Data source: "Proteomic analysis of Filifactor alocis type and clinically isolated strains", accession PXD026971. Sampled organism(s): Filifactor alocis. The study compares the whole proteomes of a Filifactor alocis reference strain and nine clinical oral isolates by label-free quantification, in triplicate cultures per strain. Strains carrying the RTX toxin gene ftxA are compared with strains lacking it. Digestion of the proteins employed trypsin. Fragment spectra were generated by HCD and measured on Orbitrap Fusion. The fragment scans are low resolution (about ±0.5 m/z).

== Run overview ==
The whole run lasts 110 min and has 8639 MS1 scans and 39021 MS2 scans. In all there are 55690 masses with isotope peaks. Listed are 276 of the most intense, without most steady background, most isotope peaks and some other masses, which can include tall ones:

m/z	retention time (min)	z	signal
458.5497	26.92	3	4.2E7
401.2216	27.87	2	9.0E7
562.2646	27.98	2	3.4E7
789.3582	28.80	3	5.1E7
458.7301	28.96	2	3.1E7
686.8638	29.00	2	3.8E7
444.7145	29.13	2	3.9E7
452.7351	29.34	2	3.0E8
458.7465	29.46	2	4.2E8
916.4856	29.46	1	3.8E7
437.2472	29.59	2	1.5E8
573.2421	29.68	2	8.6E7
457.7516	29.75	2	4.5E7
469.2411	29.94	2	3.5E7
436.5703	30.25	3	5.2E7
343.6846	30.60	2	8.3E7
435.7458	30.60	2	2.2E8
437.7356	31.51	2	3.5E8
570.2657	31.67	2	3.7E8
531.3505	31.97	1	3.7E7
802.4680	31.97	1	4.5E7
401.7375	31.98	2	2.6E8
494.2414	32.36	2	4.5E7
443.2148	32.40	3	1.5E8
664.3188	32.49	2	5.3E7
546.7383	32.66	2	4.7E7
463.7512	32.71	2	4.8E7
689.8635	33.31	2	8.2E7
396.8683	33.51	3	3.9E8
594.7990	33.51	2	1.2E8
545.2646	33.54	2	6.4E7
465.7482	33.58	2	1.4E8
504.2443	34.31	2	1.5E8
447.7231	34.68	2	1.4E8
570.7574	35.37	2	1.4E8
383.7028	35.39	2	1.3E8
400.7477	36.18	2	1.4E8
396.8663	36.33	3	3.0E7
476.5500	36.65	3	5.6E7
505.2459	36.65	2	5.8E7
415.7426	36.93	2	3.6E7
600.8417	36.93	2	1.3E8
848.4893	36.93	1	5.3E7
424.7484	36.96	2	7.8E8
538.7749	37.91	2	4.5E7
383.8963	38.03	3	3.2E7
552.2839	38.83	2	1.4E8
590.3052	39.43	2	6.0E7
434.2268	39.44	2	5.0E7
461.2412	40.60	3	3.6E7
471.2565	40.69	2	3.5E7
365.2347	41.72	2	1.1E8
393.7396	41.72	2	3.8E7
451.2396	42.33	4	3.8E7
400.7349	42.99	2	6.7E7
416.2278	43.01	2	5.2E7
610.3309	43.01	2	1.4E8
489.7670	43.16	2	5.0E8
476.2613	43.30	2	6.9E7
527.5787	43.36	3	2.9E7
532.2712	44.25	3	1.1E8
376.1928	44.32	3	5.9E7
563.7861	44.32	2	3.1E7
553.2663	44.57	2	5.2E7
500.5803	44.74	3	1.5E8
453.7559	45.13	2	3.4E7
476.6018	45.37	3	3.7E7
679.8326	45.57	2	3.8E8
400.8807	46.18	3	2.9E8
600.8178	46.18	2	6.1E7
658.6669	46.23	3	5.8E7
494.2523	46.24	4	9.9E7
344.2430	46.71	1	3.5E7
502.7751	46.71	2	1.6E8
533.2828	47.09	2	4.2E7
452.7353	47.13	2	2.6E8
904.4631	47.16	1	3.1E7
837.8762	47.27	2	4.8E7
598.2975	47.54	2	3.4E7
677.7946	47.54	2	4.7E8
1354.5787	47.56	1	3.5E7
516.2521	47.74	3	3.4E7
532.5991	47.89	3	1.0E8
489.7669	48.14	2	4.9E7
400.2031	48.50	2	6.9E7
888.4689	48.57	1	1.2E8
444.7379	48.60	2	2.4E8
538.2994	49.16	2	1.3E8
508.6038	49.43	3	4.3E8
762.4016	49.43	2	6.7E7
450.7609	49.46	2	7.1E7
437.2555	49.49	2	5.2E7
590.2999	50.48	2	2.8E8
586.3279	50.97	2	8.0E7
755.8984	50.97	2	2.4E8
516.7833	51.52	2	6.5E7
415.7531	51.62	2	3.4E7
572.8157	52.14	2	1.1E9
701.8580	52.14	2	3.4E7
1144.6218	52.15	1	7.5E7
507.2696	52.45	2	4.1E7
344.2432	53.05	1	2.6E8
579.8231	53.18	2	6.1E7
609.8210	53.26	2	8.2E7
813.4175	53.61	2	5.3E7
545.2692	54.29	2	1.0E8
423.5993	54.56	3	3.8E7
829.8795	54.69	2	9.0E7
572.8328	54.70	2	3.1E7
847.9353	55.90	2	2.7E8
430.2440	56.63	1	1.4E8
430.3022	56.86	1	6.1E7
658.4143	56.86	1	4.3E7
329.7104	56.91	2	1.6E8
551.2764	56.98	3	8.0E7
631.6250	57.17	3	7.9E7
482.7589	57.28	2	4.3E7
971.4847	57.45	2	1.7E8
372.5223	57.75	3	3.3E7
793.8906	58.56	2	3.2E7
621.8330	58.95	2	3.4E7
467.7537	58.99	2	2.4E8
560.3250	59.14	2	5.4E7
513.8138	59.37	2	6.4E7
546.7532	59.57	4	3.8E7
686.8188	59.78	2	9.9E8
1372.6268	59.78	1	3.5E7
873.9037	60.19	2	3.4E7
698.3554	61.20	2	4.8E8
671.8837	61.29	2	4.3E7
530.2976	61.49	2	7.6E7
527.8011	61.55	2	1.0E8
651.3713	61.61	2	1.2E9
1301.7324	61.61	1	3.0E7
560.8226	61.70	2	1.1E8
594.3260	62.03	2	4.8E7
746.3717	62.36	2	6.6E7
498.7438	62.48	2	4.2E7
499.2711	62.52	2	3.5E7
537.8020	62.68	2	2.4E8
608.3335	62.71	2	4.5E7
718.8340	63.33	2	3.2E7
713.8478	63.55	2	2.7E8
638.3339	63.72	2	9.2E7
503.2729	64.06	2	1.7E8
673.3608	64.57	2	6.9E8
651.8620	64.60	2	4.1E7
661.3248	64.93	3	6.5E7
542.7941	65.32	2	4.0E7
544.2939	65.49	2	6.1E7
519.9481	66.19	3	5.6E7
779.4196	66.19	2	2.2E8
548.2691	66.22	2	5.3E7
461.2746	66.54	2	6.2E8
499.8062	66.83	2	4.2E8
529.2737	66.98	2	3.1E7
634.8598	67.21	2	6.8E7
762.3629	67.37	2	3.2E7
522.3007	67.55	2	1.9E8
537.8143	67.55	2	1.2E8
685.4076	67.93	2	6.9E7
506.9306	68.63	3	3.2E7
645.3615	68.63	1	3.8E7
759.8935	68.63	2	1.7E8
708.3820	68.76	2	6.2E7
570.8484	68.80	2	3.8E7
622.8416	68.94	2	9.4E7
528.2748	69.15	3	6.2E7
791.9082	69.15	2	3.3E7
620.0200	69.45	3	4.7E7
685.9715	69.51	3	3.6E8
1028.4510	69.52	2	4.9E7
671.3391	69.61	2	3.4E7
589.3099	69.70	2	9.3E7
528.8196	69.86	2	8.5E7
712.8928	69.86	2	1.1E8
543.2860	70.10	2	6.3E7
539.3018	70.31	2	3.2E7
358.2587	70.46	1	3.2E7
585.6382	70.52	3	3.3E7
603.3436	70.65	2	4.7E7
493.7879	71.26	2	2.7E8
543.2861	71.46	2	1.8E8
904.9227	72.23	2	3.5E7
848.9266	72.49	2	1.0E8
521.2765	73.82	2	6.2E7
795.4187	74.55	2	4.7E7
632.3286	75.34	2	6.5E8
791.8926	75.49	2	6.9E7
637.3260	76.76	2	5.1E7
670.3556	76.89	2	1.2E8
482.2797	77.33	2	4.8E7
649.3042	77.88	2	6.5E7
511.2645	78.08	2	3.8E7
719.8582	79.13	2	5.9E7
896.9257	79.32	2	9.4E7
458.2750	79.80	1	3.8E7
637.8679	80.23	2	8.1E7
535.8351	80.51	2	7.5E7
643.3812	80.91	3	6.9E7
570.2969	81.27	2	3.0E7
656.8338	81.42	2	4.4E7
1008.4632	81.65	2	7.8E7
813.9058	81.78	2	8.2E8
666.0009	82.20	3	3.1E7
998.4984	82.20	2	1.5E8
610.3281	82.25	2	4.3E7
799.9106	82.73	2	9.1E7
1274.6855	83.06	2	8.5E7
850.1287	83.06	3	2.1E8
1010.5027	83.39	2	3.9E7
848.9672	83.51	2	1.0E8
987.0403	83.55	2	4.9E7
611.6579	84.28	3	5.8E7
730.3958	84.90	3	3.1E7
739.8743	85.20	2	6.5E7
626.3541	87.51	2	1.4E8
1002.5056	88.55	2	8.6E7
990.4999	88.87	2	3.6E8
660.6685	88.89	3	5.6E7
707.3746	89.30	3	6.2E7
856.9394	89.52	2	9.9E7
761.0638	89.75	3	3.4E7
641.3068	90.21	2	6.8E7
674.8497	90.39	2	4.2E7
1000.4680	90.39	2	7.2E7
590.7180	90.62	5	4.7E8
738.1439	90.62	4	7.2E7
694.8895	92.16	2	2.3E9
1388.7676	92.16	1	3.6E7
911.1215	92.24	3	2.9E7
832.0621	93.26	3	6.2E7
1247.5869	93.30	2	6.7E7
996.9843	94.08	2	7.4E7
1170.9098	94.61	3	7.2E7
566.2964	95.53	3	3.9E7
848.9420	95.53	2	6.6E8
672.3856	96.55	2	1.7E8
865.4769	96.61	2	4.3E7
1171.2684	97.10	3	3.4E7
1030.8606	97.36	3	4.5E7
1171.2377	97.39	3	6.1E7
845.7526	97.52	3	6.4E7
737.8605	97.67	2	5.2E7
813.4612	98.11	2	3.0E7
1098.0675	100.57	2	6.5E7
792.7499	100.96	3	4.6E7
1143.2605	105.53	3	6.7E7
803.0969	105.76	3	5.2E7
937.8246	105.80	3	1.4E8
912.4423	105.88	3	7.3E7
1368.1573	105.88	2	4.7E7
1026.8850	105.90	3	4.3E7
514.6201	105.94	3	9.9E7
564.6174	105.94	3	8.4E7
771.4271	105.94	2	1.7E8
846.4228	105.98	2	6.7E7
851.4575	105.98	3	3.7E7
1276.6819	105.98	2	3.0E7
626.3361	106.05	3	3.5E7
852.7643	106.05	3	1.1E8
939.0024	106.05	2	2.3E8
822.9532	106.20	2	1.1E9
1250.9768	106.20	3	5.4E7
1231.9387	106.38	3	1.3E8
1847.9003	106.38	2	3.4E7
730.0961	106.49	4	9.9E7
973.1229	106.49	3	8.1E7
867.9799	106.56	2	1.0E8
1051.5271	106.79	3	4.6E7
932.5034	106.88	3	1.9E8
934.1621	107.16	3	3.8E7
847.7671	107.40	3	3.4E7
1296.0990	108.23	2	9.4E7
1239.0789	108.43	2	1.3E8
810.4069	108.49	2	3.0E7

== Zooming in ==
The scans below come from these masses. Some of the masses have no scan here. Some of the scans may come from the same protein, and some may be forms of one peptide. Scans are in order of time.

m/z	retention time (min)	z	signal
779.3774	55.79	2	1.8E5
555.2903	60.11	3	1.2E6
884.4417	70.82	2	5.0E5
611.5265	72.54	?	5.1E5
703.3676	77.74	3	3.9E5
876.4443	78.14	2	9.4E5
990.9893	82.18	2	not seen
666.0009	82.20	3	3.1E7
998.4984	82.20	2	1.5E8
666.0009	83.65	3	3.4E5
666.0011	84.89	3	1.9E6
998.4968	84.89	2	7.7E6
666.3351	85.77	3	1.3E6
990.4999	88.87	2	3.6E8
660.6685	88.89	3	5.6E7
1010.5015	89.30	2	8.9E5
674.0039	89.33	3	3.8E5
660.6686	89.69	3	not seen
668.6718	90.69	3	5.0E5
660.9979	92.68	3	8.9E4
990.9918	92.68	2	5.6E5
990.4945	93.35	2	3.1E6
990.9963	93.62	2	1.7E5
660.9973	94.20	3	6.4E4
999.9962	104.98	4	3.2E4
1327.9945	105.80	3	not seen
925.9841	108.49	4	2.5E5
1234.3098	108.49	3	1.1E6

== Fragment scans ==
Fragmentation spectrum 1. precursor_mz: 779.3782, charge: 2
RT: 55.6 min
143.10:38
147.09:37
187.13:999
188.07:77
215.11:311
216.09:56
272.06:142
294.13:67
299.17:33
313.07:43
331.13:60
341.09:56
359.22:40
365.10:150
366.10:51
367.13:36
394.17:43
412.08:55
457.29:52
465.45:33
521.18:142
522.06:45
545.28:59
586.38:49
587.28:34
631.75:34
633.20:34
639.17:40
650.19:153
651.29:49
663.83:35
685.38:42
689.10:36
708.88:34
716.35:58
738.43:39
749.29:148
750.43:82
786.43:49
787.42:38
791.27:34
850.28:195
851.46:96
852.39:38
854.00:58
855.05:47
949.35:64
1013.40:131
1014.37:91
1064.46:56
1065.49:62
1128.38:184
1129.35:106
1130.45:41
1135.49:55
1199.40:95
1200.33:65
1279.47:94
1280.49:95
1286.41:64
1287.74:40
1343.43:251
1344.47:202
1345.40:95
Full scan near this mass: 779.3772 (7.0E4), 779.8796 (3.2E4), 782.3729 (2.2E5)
Peak identities:
187.13 a2
215.11 b2
1343.43 y13
1344.47 y13 M+1
850.28 y8
1128.38 y10
650.19 y6
365.10 y3
749.29 y7
272.06 b3
521.18 y5
1013.40 y9
1129.35 y10 M+1
851.46 y8 M+1
1199.40 y11
1014.37 y9 M+1
750.43 y7 M+1
294.13 y2
1200.33 y11 M+1
1286.41 y12
331.13 a4
545.28 b6
341.09 b4-H2O
412.08 b5-H2O
366.10 y3 M+1
651.29 y6 M+1
522.06 y5 M+1
359.22 b4
147.09 y1
791.27 b8-H2O
633.20 y6-NH3
Top hit: TLGSADYTVEGVAM(+15.99)K - 0.99
Source protein: Copper amine oxidase domain protein (HMPREF0389_01225, D6GSY8)

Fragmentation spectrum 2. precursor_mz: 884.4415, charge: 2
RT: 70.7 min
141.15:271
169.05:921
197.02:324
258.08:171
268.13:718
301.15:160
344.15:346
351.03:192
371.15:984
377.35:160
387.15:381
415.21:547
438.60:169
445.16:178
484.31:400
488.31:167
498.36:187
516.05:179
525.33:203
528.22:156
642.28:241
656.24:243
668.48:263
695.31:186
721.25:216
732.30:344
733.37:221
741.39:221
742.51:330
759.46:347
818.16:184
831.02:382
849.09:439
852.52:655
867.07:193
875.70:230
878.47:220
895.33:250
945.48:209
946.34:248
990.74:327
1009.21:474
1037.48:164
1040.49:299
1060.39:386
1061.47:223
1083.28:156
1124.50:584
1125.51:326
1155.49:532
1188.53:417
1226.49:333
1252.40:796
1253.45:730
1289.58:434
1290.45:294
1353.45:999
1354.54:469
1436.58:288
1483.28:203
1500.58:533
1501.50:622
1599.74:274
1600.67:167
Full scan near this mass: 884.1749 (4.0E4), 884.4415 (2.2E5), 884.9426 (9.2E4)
Peak identities:
1353.45 y11
371.15 y3
169.05 b2
1252.40 y10
1253.45 y10 M+1
268.13 b3
1501.50 y12 M+1
1124.50 y9
415.21 b4
1500.58 y12
1354.54 y11 M+1
849.09 y14^2
484.31 y4
387.15 a4
732.30 y6
1125.51 y9 M+1
1599.74 y13
141.15 a2
668.48 y11-H2O^2
895.33 y7
875.70 parent-H2O^2
878.47 y7-NH3
498.36 b5-H2O
1600.67 y13 M+1
488.31 a5
Top hit: APVFTQDNYTM(+15.99)LPVR - 0.99
Source protein: Copper amine oxidase domain protein (HMPREF0389_01225, D6GSY8)

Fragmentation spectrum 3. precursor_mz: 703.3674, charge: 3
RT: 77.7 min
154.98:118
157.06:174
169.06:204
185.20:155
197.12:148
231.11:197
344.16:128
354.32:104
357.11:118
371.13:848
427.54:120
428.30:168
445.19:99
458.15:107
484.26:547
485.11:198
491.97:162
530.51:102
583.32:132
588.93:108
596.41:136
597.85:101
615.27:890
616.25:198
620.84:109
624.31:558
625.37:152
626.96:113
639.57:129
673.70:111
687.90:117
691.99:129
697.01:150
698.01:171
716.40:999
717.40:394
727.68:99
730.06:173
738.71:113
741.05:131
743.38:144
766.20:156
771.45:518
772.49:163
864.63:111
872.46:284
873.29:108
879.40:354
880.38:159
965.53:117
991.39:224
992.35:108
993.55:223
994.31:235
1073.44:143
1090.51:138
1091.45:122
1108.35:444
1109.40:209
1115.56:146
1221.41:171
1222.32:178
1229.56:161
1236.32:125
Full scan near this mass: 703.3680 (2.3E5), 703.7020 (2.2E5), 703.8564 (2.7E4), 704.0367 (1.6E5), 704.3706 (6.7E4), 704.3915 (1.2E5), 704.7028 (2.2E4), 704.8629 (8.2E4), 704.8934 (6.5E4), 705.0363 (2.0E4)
Peak identities:
716.40 y6
615.27 y5
371.13 y3
624.31 b6
484.26 y4
771.45 b7
1108.35 y9
717.40 y6 M+1
879.40 y7
872.46 b8
993.55 y8
1109.40 y9 M+1
616.25 y5 M+1
485.11 y4 M+1
157.06 y1-H2O
428.30 b4
772.49 b7 M+1
1229.56 b11
880.38 y7 M+1
625.37 b6 M+1
697.01 b12^2
1115.56 b10
1090.51 y9-H2O
357.11 b3
687.90 b12-H2O^2
873.29 b8 M+1
Top hit: KLDAPVFTQDNYTMLPVR - 0.99
Source protein: Copper amine oxidase domain protein (HMPREF0389_01225, D6GSY8)

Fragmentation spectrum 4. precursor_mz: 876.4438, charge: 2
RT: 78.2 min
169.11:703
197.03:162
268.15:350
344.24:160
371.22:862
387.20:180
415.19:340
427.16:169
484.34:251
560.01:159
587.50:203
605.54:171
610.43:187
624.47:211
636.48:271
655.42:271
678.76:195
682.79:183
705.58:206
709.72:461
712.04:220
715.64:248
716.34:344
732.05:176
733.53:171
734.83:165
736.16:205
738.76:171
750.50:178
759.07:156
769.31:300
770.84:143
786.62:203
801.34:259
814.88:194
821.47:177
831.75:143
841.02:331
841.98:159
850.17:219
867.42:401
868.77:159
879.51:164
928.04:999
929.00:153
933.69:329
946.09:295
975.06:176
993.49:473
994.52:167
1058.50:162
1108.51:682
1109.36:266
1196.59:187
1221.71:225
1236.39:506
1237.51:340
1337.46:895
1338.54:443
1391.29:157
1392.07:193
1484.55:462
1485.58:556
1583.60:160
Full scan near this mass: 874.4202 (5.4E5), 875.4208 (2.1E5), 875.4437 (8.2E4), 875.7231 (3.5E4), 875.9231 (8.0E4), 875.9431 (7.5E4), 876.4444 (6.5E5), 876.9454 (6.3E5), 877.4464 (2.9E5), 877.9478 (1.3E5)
Relative to scan 2, this peptide measures about 16.00 Da lighter. The peaks in common include scan 2's b2, b3, b4, y3 and y4. Shifted by that mass: scan 2's y6 to 716.34, y7 to 879.51, y9 to 1108.51, y10 to 1236.39, y11 to 1337.46.
Peak identities:
1337.46 y11
371.22 y3
169.11 b2
1108.51 y9
1236.39 y10
993.49 y8
1484.55 y12
1338.54 y11 M+1
867.42 parent-H2O^2
268.15 b3
716.34 y6
415.19 b4
1237.51 y10 M+1
841.02 y14^2
1109.36 y9 M+1
484.34 y4
387.20 a4
994.52 y8 M+1
879.51 y7
Top hit: APVFTQDNYTMLPVR - 0.99
Source protein: Copper amine oxidase domain protein (HMPREF0389_01225, D6GSY8)

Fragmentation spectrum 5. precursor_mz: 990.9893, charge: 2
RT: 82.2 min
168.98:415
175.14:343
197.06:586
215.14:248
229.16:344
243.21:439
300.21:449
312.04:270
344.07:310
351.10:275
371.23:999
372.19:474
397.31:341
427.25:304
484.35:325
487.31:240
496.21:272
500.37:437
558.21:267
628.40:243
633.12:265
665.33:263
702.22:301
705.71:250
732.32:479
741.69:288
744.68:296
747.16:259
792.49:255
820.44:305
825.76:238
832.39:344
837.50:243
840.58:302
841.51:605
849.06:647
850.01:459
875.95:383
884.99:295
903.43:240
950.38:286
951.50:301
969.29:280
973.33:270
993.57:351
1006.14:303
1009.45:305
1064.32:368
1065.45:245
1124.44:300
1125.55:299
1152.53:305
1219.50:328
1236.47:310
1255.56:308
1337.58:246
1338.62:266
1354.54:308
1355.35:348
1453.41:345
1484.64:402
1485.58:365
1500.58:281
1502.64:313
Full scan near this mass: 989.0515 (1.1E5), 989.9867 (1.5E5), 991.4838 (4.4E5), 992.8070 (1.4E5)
Against scan 3, the neutral mass is about 127.12 Da lighter. Recurring here: that scan's y3, y4 and y8.
Peak identities:
371.23 y3
841.51 y14^2
300.21 b3
993.57 y8
229.16 b2
175.14 y1
397.31 b4
484.35 y4
496.21 b5
1338.62 y11
Top hit: LDAPVFTQ(+0.98)DNYTMLPVR - 0.60 / LDAPVFTQDNYTMLPVR at M+1 - 0.15 / LDAPVFTQDN(+0.98)YTMLPVR - 0.05 / anything else - 0.20
Source protein: Copper amine oxidase domain protein (HMPREF0389_01225, D6GSY8), if the peptide is right

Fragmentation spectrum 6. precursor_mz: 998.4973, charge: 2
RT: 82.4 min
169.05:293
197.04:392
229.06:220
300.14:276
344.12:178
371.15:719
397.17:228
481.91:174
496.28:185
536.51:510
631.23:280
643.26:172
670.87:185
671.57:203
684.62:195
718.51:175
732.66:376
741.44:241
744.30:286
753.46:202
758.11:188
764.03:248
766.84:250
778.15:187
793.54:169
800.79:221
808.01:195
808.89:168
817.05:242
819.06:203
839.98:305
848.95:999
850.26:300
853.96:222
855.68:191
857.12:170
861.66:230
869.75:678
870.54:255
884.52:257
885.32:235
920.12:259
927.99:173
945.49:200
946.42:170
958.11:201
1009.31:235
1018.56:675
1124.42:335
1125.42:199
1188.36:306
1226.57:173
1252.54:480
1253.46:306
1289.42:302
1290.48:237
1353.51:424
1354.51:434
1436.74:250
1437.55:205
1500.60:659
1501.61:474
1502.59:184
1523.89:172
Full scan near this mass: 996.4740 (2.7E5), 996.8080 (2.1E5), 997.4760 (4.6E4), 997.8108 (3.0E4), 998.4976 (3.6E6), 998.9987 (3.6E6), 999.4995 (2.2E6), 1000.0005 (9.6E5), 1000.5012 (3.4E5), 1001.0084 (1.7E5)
Relative to scan 2, the neutral mass is about 228.11 Da heavier. Shared peaks include that scan's y3, y9, y10, y11, y12 and y14^2. Shifted by that mass: that scan's b2 to 397.17 (b4 here), b3 to 496.28 (b5 here), b4 to 643.26 (b6 here).
Peak identities:
848.95 y14^2
371.15 y3
1500.60 y12
1252.54 y10
1501.61 y12 M+1
1354.51 y11 M+1
1353.51 y11
1124.42 y9
1253.46 y10 M+1
839.98 y14-H2O^2
744.30 b7
631.23 y5
300.14 b3
884.52 y15^2
1009.31 y8
397.17 b4
800.79 y13^2
229.06 b2
1125.42 y9 M+1
496.28 b5
643.26 b6
Top hit: LDAPVFTQDNYTM(+15.99)LPVR - 0.99
Source protein: Copper amine oxidase domain protein (HMPREF0389_01225, D6GSY8)

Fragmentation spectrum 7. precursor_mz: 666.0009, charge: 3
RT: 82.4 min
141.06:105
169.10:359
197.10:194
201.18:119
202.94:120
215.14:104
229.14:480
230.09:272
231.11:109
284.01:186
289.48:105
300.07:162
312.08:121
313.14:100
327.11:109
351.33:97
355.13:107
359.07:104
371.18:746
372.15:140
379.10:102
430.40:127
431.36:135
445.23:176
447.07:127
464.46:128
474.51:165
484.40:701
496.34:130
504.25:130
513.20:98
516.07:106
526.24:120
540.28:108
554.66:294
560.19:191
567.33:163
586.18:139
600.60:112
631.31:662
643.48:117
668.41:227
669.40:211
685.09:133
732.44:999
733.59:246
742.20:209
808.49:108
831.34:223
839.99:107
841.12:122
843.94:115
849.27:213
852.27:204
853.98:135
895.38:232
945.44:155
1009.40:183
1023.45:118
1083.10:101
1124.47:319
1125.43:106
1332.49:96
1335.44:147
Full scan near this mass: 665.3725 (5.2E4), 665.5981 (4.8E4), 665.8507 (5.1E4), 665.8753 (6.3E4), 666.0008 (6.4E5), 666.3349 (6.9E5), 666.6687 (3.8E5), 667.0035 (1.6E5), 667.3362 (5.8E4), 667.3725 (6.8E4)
Same neutral mass as scan 6, at another charge and at about the same time. The peaks in common include that scan's b2, b3, y3, y5, y8 and y9.
Peak identities:
732.44 y6
371.18 y3
484.40 y4
631.31 y5
229.14 b2
1124.47 y9
733.59 y6 M+1
895.38 y7
668.41 y11-H2O^2
1009.40 y8
300.07 b3
372.15 y3 M+1
496.34 b5 or y8-H2O^2
839.99 y14-H2O^2
1125.43 y9 M+1
379.10 b4-H2O
Top hit: LDAPVFTQDNYTM(+15.99)LPVR - 0.99
Source protein: Copper amine oxidase domain protein (HMPREF0389_01225, D6GSY8)

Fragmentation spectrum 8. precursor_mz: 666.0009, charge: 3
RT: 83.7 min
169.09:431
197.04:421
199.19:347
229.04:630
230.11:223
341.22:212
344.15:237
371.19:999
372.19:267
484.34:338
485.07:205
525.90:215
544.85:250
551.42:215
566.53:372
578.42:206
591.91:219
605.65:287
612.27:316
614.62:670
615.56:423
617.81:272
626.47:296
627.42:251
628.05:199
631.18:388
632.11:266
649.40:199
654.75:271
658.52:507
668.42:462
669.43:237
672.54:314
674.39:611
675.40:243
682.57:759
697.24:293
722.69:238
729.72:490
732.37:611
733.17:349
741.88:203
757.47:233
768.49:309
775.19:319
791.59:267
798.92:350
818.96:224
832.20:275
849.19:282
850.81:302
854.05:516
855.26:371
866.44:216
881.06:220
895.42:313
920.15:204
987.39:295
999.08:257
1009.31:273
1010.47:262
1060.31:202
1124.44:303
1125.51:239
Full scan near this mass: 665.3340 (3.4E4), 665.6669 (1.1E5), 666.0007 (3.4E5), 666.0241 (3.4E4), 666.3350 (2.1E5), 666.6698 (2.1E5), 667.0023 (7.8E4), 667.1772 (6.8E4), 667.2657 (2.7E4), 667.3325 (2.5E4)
Same precursor as scan 7. The peaks in common include that scan's b2, y3, y4, y5, y6, y7 and y9.
Peak identities:
371.19 y3
229.04 b2
732.37 y6
674.39 b12-H2O^2
631.18 y5
733.17 y6 M+1
484.34 y4
895.42 y7
1124.44 y9
987.39 b9
849.19 y14^2
617.81 y10-H2O^2
372.19 y3 M+1
1125.51 y9 M+1
551.42 b10^2
741.88 y12-H2O^2
Top hit: LDAPVFTQDNYTM(+15.99)LPVR - 0.99
Source protein: Copper amine oxidase domain protein (HMPREF0389_01225, D6GSY8)

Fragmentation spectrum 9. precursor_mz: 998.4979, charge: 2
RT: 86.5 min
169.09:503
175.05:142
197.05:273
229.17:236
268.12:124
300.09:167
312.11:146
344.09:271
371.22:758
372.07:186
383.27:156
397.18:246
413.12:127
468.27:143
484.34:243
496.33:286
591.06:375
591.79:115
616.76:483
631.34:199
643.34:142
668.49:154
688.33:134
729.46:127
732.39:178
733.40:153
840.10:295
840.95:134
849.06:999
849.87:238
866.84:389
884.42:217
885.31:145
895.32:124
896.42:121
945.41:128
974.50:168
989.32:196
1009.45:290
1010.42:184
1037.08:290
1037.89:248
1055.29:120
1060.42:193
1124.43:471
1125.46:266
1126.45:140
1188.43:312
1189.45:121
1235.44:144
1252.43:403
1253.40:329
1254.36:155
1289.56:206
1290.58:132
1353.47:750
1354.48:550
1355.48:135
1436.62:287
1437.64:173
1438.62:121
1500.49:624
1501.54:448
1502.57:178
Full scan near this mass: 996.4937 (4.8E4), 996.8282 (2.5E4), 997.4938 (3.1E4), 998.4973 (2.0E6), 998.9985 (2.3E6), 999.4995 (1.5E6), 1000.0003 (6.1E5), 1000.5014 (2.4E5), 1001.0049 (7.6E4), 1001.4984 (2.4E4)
Same neutral mass as scan 7, in a different charge state, but 4 min later. Recurring here: that scan's b3, y3, y4, y5, y6, y7, y8 and y9.
Peak identities:
849.06 y14^2
371.22 y3
1353.47 y11
1500.49 y12
1354.48 y11 M+1
1124.43 y9
1501.54 y12 M+1
1252.43 y10
1253.40 y10 M+1
1009.45 y8
496.33 b5
1125.46 y9 M+1
397.18 b4
484.34 y4
229.17 b2
884.42 y15^2
631.34 y5
989.32 parent-H2O^2
372.07 y3 M+1
1010.42 y8 M+1
732.39 y6
300.09 b3
1235.44 y10-NH3
468.27 a5
175.05 y1
643.34 b6
895.32 y7
Top hit: LDAPVFTQDNYTM(+15.99)LPVR - 0.99
Source protein: Copper amine oxidase domain protein (HMPREF0389_01225, D6GSY8)

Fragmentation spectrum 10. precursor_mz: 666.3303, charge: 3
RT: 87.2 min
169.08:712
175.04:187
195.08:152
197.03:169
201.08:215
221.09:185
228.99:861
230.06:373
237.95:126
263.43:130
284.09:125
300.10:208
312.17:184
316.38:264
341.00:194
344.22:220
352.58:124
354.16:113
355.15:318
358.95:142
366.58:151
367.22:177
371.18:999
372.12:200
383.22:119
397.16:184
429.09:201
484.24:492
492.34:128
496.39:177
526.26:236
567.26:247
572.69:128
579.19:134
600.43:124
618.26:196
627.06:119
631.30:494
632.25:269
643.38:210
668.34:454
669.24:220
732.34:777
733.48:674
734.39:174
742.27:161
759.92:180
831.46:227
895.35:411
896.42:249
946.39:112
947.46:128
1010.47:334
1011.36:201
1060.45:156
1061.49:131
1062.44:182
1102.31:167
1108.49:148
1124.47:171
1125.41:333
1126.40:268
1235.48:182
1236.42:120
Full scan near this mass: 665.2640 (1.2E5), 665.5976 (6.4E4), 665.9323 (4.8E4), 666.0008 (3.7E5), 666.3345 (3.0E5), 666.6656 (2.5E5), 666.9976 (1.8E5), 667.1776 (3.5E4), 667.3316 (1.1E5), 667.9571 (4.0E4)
Against scan 9, the neutral mass is about 0.99 Da heavier. Recurring here: that scan's b4, b6, y1, y3, y4, y5, y6 and y7.
Peak identities:
371.18 y3
228.99 b2
732.34 y6
631.30 y5
484.24 y4
895.35 y7
1010.47 y8
1125.41 y9
632.25 y5 M+1
1126.40 y9 M+1
896.42 y7 M+1
201.08 a2
643.38 b6
300.10 b3
1011.36 y8 M+1
372.12 y3 M+1
618.26 y10-H2O^2
175.04 y1
397.16 b4
1235.48 y10-H2O
1102.31 b10
1108.49 y9-NH3
1236.42 y10-H2O M+1
354.16 y3-NH3
Top hit: LDAPVFTQDN(+0.98)YTM(+15.99)LPVR - 0.95
Source protein: Copper amine oxidase domain protein (HMPREF0389_01225, D6GSY8)

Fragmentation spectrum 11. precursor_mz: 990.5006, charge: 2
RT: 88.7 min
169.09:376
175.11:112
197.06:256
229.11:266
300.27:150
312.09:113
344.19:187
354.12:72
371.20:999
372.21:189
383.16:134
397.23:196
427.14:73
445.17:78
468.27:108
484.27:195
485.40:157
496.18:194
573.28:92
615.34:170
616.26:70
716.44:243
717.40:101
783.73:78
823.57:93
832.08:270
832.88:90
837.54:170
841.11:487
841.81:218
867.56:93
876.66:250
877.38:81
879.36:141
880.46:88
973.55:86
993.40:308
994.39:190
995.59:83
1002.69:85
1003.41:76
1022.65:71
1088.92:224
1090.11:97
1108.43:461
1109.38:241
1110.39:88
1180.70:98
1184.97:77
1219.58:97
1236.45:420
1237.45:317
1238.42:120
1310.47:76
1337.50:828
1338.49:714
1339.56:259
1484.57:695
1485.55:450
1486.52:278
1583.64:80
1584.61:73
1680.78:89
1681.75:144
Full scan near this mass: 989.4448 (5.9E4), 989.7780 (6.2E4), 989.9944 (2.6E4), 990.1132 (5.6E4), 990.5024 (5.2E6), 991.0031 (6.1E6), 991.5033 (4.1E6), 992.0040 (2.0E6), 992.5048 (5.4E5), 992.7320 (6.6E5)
Against scan 6, the neutral mass is about 15.99 Da lighter. Shared peaks include scan 6's b2, b3, b4, b5 and y3. Moved by the same mass: that scan's y5 to 615.34, y8 to 993.40, y9 to 1108.43, y10 to 1236.45, y11 to 1337.50.
Peak identities:
371.20 y3
1337.50 y11
1338.49 y11 M+1
1484.57 y12
841.11 y14^2
1108.43 y9
1485.55 y12 M+1
1236.45 y10
1237.45 y10 M+1
993.40 y8
229.11 b2
876.66 y15^2
716.44 y6
1109.38 y9 M+1
397.23 b4
484.27 y4
496.18 b5
994.39 y8 M+1
372.21 y3 M+1
615.34 y5
300.27 b3
879.36 y7
175.11 y1
468.27 a5
717.40 y6 M+1
1219.58 y10-NH3
867.56 y15-H2O^2
1680.78 y14
880.46 y7 M+1
1583.64 y13
1584.61 y13 M+1
354.12 y3-NH3
616.26 y5 M+1
Top hit: LDAPVFTQDNYTMLPVR - 0.99
Source protein: Copper amine oxidase domain protein (HMPREF0389_01225, D6GSY8)

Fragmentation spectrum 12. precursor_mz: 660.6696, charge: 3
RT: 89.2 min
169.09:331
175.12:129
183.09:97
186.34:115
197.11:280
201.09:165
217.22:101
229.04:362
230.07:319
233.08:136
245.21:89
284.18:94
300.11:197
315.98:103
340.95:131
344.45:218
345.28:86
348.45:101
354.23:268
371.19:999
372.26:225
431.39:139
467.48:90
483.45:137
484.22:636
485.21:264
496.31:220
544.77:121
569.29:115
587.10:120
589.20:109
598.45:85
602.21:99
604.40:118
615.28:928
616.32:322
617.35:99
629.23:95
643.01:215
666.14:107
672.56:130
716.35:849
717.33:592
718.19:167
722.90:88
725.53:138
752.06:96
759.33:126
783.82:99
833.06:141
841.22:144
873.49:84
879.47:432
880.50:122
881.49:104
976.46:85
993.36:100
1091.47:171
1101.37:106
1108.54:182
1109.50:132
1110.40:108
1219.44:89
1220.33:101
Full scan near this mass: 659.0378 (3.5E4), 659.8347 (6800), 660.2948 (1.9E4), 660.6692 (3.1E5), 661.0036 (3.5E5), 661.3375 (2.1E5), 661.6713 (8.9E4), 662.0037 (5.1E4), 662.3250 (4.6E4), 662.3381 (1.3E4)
Same neutral mass as scan 11, in a different charge state and at about the same time. Recurring here: that scan's y3, y4, y5, y6, y7, y8, y9 and y14^2.
Peak identities:
371.19 y3
615.28 y5
716.35 y6
484.22 y4
879.47 y7
229.04 b2
616.32 y5 M+1
485.21 y4 M+1
372.26 y3 M+1
496.31 b5
300.11 b3
1108.54 y9
1091.47 y9-NH3
201.09 a2
841.22 y14^2
1109.50 y9 M+1
175.12 y1
880.50 y7 M+1
1101.37 b10
993.36 y8
976.46 y8-NH3
Top hit: LDAPVFTQDNYTMLPVR - 0.99
Source protein: Copper amine oxidase domain protein (HMPREF0389_01225, D6GSY8)

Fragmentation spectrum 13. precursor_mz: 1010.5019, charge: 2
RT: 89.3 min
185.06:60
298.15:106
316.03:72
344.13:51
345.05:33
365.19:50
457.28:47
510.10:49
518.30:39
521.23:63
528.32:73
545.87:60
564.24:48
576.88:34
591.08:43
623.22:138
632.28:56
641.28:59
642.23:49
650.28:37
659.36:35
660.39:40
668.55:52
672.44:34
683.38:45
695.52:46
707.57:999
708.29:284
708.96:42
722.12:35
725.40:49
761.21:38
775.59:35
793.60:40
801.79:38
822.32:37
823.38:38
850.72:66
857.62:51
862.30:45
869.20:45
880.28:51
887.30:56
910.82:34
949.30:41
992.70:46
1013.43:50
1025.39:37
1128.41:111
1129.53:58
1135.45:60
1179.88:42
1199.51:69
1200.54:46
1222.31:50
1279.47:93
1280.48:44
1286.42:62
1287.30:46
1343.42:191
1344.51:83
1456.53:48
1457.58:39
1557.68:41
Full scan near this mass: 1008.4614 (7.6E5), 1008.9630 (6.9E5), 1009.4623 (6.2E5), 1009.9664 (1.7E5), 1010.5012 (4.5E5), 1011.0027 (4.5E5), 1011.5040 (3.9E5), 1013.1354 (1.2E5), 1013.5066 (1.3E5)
Compared with scan 1, the neutral mass is about 462.25 Da heavier. Recurring here: that scan's y3, y5, y6, y9, y10, y11, y12 and y13.
Peak identities:
1343.42 y13
1128.41 y10
298.15 b3-H2O
1344.51 y13 M+1
316.03 b3
1199.51 y11
521.23 y5
1286.42 y12
185.06 b2-H2O
1129.53 y10 M+1
632.28 y6-H2O
1013.43 y9
365.19 y3
564.24 b5
1456.53 y14
1200.54 y11 M+1
1287.30 y12 M+1
1557.68 y15
1457.58 y14 M+1
650.28 y6
659.36 b6-H2O
672.44 y13^2
Top hit: TTIFTLGSADYTVEGVAM(+15.99)K - 0.99
Source protein: Copper amine oxidase domain protein (HMPREF0389_01225, D6GSY8)

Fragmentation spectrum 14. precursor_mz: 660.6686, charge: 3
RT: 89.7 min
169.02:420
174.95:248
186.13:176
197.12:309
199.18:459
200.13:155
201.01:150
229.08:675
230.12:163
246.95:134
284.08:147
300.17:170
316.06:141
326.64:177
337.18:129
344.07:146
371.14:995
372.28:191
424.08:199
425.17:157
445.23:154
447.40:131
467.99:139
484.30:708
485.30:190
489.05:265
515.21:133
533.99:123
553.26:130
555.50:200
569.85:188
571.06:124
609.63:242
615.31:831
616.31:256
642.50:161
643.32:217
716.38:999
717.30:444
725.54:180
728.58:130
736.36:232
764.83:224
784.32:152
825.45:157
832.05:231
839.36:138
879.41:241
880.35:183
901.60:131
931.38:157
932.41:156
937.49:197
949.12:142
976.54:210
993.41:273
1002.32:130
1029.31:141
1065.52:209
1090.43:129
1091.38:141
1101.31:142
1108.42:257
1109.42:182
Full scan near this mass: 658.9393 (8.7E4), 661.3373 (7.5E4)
Same neutral mass as scan 11, in a different charge state. Shared peaks include that scan's y1, y3, y4, y5, y6, y7, y8 and y9.
Peak identities:
716.38 y6
371.14 y3
615.31 y5
484.30 y4
229.08 b2
199.18 b4^2
717.30 y6 M+1
993.41 y8
1108.42 y9
616.31 y5 M+1
174.95 y1
879.41 y7
643.32 b6
372.28 y3 M+1
485.30 y4 M+1
1109.42 y9 M+1
186.13 y3^2
300.17 b3
Top hit: LDAPVFTQDNYTMLPVR - 0.99
Source protein: Copper amine oxidase domain protein (HMPREF0389_01225, D6GSY8)

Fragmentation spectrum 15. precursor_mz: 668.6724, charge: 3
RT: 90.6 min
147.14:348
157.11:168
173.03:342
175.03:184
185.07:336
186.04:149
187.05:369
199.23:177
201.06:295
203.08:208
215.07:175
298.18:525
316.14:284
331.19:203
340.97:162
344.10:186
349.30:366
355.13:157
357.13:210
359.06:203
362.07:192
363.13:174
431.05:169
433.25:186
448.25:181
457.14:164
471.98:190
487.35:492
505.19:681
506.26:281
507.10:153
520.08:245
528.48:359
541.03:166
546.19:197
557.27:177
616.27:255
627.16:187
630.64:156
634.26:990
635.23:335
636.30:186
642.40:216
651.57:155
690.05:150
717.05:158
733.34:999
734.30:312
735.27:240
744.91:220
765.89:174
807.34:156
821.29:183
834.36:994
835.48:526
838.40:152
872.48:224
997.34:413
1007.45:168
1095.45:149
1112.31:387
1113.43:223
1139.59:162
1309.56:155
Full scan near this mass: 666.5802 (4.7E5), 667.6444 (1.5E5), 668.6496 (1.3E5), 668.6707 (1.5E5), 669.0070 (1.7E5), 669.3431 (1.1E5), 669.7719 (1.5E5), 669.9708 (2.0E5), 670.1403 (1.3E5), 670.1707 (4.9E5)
Against scan 13, this peptide measures about 15.99 Da lighter. Recurring here: scan 13's b3. Moved by the same mass: that scan's y3 to 349.30, y5 to 505.19, y6 to 634.26, y9 to 997.34.
Peak identities:
733.34 y7
834.36 y8
634.26 y6
505.19 y5
835.48 y8 M+1
997.34 y9
349.30 y3
147.14 y1
185.07 b2-H2O
635.23 y6 M+1
316.14 b3
506.26 y5 M+1
616.27 y6-H2O
203.08 b2
331.19 y3-H2O
546.19 b5-H2O
175.03 a2 or y3^2
821.29 b8
448.25 y4
557.27 y10^2
1007.45 b10
1309.56 y13-H2O
1095.45 y10-NH3
Top hit: TTIFTLGSADYTVEGVAMK - 0.99
Source protein: Copper amine oxidase domain protein (HMPREF0389_01225, D6GSY8)

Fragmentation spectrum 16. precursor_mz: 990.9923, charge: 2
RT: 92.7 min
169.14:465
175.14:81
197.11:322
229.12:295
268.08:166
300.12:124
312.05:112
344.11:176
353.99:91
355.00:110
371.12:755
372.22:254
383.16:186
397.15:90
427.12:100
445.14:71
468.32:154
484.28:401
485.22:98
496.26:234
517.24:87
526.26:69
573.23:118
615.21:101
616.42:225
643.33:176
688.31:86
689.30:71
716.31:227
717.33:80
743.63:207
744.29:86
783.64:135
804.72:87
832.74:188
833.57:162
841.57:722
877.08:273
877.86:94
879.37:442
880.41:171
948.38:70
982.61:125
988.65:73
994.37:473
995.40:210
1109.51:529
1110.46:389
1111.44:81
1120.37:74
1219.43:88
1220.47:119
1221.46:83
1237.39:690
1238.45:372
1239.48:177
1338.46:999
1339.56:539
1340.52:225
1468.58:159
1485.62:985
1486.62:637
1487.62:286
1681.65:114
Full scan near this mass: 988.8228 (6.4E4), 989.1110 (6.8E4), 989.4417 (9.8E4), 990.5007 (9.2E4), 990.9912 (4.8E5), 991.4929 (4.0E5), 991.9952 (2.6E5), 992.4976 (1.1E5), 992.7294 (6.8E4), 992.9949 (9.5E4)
Compared with scan 12, this peptide measures about 0.98 Da heavier. Shared peaks include that scan's b3, b5, y1, y3, y4, y6, y7 and y14^2.
Peak identities:
1338.46 y11
1485.62 y12
371.12 y3
841.57 y14^2
1237.39 y10
1486.62 y12 M+1
1339.56 y11 M+1
1109.51 y9
994.37 y8
879.37 y7
484.28 y4
1110.46 y9 M+1
1238.45 y10 M+1
229.12 b2
877.08 y15^2
372.22 y3 M+1
496.26 b5
716.31 y6
995.40 y8 M+1
643.33 b6
880.41 y7 M+1
1468.58 y12-NH3
300.12 b3
1220.47 y10-NH3
1681.65 y14
615.21 y5 or a6
485.22 y4 M+1
397.15 b4
1219.43 y10-H2O
744.29 b7
1221.46 y10-NH3 M+1
175.14 y1
717.33 y6 M+1
Top hit: LDAPVFTQDN(+0.98)YTMLPVR - 0.90
Source protein: Copper amine oxidase domain protein (HMPREF0389_01225, D6GSY8)

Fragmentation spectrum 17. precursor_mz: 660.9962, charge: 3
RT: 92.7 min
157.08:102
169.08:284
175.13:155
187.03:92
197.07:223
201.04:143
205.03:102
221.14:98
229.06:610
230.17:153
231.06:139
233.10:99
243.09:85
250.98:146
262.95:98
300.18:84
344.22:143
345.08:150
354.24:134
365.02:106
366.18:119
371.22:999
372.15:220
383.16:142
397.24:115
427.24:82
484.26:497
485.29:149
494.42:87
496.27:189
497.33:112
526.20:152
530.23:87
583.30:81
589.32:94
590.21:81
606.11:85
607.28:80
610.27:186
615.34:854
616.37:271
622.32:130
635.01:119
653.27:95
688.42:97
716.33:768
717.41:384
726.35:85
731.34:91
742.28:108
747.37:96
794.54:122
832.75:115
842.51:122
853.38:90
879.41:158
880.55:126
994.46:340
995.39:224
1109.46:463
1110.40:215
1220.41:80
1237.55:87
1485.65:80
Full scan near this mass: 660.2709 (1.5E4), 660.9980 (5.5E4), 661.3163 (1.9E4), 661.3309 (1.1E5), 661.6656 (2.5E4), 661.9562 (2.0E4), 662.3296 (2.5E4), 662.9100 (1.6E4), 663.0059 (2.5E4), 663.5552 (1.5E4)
Same neutral mass as scan 16, in a different charge state and at about the same time. The peaks in common include scan 16's y3, y4, y6, y7, y8, y9, y10 and y12.
Peak identities:
371.22 y3
615.34 y5
716.33 y6
229.06 b2
484.26 y4
1109.46 y9
717.41 y6 M+1
994.46 y8
616.37 y5 M+1
995.39 y8 M+1
372.15 y3 M+1
1110.40 y9 M+1
496.27 b5
610.27 y10-H2O^2
879.41 y7
175.13 y1
485.29 y4 M+1
201.04 a2
397.24 b4
157.08 y1-H2O
494.42 b9^2
1237.55 y10
726.35 b7-H2O
300.18 b3
1485.65 y12
Top hit: LDAPVFTQDN(+0.98)YTMLPVR - 0.90
Source protein: Copper amine oxidase domain protein (HMPREF0389_01225, D6GSY8)

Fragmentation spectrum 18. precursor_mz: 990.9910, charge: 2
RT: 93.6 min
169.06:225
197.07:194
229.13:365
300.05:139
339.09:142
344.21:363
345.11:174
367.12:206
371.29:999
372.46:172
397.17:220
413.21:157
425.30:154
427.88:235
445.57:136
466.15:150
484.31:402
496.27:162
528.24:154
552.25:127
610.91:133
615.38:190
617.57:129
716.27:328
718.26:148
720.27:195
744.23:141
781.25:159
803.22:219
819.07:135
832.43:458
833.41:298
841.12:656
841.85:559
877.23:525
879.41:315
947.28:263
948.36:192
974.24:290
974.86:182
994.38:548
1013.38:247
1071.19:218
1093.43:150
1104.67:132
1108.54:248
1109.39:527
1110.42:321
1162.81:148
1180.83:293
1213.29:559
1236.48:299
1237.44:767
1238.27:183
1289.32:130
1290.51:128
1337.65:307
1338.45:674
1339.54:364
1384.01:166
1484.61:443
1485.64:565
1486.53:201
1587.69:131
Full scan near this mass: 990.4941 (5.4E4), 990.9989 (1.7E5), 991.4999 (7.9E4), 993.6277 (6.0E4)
The same neutral mass as scan 17, in a different charge state. The peaks in common include that scan's y4, y5, y6, y7, y8, y9, y10 and y12.
Peak identities:
371.29 y3
1237.44 y10
1338.45 y11
1485.64 y12
841.85 y14^2
994.38 y8
1109.39 y9
877.23 y15^2
484.31 y4
229.13 b2
1339.54 y11 M+1
716.27 y6
1110.42 y9 M+1
879.41 y7
397.17 b4
1486.53 y12 M+1
615.38 y5
1238.27 y10 M+1
372.46 y3 M+1
496.27 b5
466.15 y4-H2O
744.23 b7
300.05 b3
Top hit: LDAPVFTQDN(+0.98)YTMLPVR - 0.98
Source protein: Copper amine oxidase domain protein (HMPREF0389_01225, D6GSY8)

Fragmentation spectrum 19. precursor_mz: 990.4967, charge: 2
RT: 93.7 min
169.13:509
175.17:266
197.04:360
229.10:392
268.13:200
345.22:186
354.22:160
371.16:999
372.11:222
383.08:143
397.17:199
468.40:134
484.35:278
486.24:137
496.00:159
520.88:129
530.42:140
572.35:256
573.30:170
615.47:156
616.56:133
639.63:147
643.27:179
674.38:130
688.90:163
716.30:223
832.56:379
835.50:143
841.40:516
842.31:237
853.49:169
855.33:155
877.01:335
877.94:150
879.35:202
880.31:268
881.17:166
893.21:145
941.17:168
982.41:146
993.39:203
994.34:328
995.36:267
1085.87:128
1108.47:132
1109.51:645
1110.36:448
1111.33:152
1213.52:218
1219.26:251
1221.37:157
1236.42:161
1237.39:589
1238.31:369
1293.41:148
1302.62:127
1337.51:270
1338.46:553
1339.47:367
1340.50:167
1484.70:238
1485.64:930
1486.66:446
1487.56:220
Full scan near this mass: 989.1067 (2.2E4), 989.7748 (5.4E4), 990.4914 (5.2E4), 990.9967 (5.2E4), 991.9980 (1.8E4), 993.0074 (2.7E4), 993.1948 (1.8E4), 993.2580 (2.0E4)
Same neutral mass as scan 14, in a different charge state, but 4 min later. The peaks in common include scan 14's y1, y3, y4, y5, y6, y7, y8 and y9.
Peak identities:
371.16 y3
841.40 y14^2
229.10 b2
484.35 y4
1337.51 y11
175.17 y1
1484.70 y12
716.30 y6
372.11 y3 M+1
993.39 y8
879.35 y7
397.17 b4
643.27 b6
1236.42 y10
354.22 y3-NH3
615.47 y5
855.33 b8-NH3
468.40 a5
1108.47 y9
Top hit: LDAPVFTQDNYTMLPVR - 0.99
Source protein: Copper amine oxidase domain protein (HMPREF0389_01225, D6GSY8)

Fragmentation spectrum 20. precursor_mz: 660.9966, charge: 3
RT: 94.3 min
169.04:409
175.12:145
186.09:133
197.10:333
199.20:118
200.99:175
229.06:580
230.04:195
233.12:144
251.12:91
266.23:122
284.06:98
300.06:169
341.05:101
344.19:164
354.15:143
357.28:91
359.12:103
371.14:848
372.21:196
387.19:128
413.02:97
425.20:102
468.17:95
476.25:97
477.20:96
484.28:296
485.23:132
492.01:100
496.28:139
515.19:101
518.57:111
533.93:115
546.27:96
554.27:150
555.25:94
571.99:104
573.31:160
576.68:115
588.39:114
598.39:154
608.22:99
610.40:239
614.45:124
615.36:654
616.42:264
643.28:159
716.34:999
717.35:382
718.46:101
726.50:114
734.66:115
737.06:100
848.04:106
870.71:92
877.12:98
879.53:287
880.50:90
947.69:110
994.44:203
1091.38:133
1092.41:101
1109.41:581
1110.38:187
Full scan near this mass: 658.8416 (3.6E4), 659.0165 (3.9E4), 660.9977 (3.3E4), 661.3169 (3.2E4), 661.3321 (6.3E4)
The same neutral mass as scan 18, at another charge. Recurring here: scan 18's y3, y4, y5, y6, y7, y8, y9 and y15^2.
Peak identities:
716.34 y6
371.14 y3
615.36 y5
1109.41 y9
229.06 b2
717.35 y6 M+1
484.28 y4
879.53 y7
616.42 y5 M+1
994.44 y8
372.21 y3 M+1
1110.38 y9 M+1
200.99 a2
300.06 b3
643.28 b6
175.12 y1
354.15 y3-NH3
496.28 b5
186.09 y3^2
877.12 y15^2
880.50 y7 M+1
Top hit: LDAPVFTQDN(+0.98)YTMLPVR - 0.95
Source protein: Copper amine oxidase domain protein (HMPREF0389_01225, D6GSY8)

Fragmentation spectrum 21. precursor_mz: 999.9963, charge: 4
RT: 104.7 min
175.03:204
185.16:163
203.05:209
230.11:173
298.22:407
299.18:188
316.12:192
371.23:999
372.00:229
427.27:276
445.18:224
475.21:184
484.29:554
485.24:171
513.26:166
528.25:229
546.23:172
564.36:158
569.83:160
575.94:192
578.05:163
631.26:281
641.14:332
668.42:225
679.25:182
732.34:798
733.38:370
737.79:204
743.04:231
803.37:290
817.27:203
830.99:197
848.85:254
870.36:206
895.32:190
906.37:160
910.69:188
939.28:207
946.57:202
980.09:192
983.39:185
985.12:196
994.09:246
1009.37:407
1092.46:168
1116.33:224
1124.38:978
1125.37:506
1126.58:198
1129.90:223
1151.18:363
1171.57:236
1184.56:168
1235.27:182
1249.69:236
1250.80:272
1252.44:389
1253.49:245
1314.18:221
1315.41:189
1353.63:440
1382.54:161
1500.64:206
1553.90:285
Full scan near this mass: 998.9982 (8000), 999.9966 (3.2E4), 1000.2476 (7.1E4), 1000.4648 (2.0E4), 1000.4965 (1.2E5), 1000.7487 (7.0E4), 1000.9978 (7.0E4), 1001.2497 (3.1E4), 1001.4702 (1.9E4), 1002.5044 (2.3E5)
Relative to scan 9, this peptide measures about 2000.97 Da heavier. The peaks in common include that scan's y6, y7, y8, y9, y10, y11, y12 and y14^2.
Peak identities:
371.23 y3
1124.38 y9
732.34 y6
484.29 y4
1125.37 y9 M+1
1353.63 y11
298.22 b3-H2O
1009.37 y8
1252.44 y10
733.38 y6 M+1
1151.18 b22^2
803.37 b8-H2O
631.26 y5
848.85 y14^2
1171.57 y20^2
445.18 b4-H2O
203.05 b2
1500.64 y12
175.03 y1
316.12 b3
895.32 y7
546.23 b5-H2O
485.24 y4 M+1
185.16 b2-H2O
564.36 b5
Top hit: TTIFTLGSADYTVEGVAM(+15.99)KLDAPVFTQDNYTM(+15.99)LPVR - 0.99
Source protein: Copper amine oxidase domain protein (HMPREF0389_01225, D6GSY8)

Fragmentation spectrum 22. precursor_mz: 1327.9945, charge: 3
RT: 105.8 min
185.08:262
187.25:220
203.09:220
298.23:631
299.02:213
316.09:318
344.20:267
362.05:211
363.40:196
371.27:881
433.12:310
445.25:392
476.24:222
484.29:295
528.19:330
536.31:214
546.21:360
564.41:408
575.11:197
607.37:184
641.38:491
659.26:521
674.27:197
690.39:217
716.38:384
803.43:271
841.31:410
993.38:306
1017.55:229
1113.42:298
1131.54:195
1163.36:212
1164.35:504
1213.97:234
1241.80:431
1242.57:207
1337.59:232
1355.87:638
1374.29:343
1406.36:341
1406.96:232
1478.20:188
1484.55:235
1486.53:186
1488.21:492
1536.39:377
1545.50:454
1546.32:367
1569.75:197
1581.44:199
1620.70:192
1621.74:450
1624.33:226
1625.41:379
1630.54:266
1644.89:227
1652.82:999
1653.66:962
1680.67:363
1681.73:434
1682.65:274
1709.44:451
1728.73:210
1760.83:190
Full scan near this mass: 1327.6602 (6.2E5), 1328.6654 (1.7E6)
Peak identities:
1652.82 y30^2
371.27 y3
1355.87 y24^2
298.23 b3-H2O
1488.21 y26^2
1545.50 y27^2
1709.44 y31^2
1681.73 y14 M+1
1241.80 y22^2
564.41 b5
445.25 b4-H2O
716.38 y6
1680.67 y14
546.21 b5-H2O
1406.36 y25^2
316.09 b3
993.38 y8
484.29 y4
185.08 b2-H2O
1484.55 y12
1337.59 y11
1624.33 y29^2 or b30-H2O^2
203.09 b2
536.31 a5
1163.36 y20^2
Top hit: TTIFTLGSADYTVEGVAM(+15.99)KLDAPVFTQDNYTMLPVR at M+1 - 0.90
Source protein: Copper amine oxidase domain protein (HMPREF0389_01225, D6GSY8)

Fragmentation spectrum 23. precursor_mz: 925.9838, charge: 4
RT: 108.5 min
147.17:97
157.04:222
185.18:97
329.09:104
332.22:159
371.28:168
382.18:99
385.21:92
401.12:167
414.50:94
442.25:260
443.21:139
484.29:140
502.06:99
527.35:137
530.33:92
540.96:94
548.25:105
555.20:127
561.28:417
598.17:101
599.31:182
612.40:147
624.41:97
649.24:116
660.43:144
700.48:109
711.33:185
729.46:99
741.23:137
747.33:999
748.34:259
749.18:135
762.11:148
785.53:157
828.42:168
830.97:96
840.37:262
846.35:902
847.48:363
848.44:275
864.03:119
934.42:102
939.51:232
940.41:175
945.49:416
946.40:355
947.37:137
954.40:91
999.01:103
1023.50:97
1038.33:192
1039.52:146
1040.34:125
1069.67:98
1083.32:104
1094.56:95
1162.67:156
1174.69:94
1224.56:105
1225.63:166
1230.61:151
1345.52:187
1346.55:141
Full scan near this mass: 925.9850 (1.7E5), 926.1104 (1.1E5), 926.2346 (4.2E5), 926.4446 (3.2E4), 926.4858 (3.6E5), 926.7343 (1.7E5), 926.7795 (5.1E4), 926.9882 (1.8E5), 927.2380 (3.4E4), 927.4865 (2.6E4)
Peak identities:
747.33 y7
846.35 y8
561.28 y5
945.49 y9
847.48 y8 M+1
840.37 b9
442.25 b5 or y4-H2O
748.34 y7 M+1
939.51 b10
157.04 a2
1345.52 y13
711.33 b8
940.41 b10 M+1
371.28 b4
828.42 y8-H2O
332.22 y3
1230.61 y12
612.40 b7
660.43 y6
1346.55 y13 M+1
555.20 b6
1224.56 b12
185.18 b2
147.17 y1
Top hit: AIADALGVEVVWNQENLTATFIDGDIVVSVTQNAK - 0.99
Source protein: Copper amine oxidase domain protein (HMPREF0389_01225, D6GSY8)

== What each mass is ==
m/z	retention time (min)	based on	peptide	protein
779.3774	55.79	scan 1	TLGSADYTVEGVAM(+15.99)K	Copper amine oxidase domain protein (D6GSY8)
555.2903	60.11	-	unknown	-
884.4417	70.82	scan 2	APVFTQDNYTM(+15.99)LPVR	Copper amine oxidase domain protein (D6GSY8)
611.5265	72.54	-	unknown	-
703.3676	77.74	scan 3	KLDAPVFTQDNYTMLPVR	Copper amine oxidase domain protein (D6GSY8)
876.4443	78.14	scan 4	APVFTQDNYTMLPVR	Copper amine oxidase domain protein (D6GSY8)
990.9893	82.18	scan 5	LDAPVFTQ(+0.98)DNYTMLPVR (uncertain)	Copper amine oxidase domain protein (D6GSY8), if the peptide is right
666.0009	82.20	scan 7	LDAPVFTQDNYTM(+15.99)LPVR	Copper amine oxidase domain protein (D6GSY8)
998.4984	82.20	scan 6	LDAPVFTQDNYTM(+15.99)LPVR	Copper amine oxidase domain protein (D6GSY8)
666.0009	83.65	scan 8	LDAPVFTQDNYTM(+15.99)LPVR	Copper amine oxidase domain protein (D6GSY8)
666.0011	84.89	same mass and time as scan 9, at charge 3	LDAPVFTQDNYTM(+15.99)LPVR	Copper amine oxidase domain protein (D6GSY8)
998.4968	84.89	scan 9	LDAPVFTQDNYTM(+15.99)LPVR	Copper amine oxidase domain protein (D6GSY8)
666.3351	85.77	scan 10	LDAPVFTQDN(+0.98)YTM(+15.99)LPVR	Copper amine oxidase domain protein (D6GSY8)
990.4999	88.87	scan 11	LDAPVFTQDNYTMLPVR	Copper amine oxidase domain protein (D6GSY8)
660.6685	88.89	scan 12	LDAPVFTQDNYTMLPVR	Copper amine oxidase domain protein (D6GSY8)
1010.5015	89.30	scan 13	TTIFTLGSADYTVEGVAM(+15.99)K	Copper amine oxidase domain protein (D6GSY8)
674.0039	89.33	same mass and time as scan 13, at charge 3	TTIFTLGSADYTVEGVAM(+15.99)K	Copper amine oxidase domain protein (D6GSY8)
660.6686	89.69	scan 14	LDAPVFTQDNYTMLPVR	Copper amine oxidase domain protein (D6GSY8)
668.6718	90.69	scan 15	TTIFTLGSADYTVEGVAMK	Copper amine oxidase domain protein (D6GSY8)
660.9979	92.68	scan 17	LDAPVFTQDN(+0.98)YTMLPVR	Copper amine oxidase domain protein (D6GSY8)
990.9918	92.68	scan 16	LDAPVFTQDN(+0.98)YTMLPVR	Copper amine oxidase domain protein (D6GSY8)
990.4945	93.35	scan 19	LDAPVFTQDNYTMLPVR	Copper amine oxidase domain protein (D6GSY8)
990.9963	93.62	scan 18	LDAPVFTQDN(+0.98)YTMLPVR	Copper amine oxidase domain protein (D6GSY8)
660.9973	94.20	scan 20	LDAPVFTQDN(+0.98)YTMLPVR	Copper amine oxidase domain protein (D6GSY8)
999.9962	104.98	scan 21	TTIFTLGSADYTVEGVAM(+15.99)KLDAPVFTQDNYTM(+15.99)LPVR	Copper amine oxidase domain protein (D6GSY8)
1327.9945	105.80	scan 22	TTIFTLGSADYTVEGVAM(+15.99)KLDAPVFTQDNYTMLPVR at M+1	Copper amine oxidase domain protein (D6GSY8)
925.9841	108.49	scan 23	AIADALGVEVVWNQENLTATFIDGDIVVSVTQNAK	Copper amine oxidase domain protein (D6GSY8)
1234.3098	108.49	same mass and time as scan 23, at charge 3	AIADALGVEVVWNQENLTATFIDGDIVVSVTQNAK	Copper amine oxidase domain protein (D6GSY8)

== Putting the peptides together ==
- Scans 1, 2, 3, 4, 6, 7, 8, 9, 10, 11, 12, 13, 14, 15, 16, 17, 18, 19, 20, 21, 22 and 23: 7 peptides of Copper amine oxidase domain protein (HMPREF0389_01225, D6GSY8). These scans cover residues 582-652 of its 732 residues. Scan 5 may belong here too.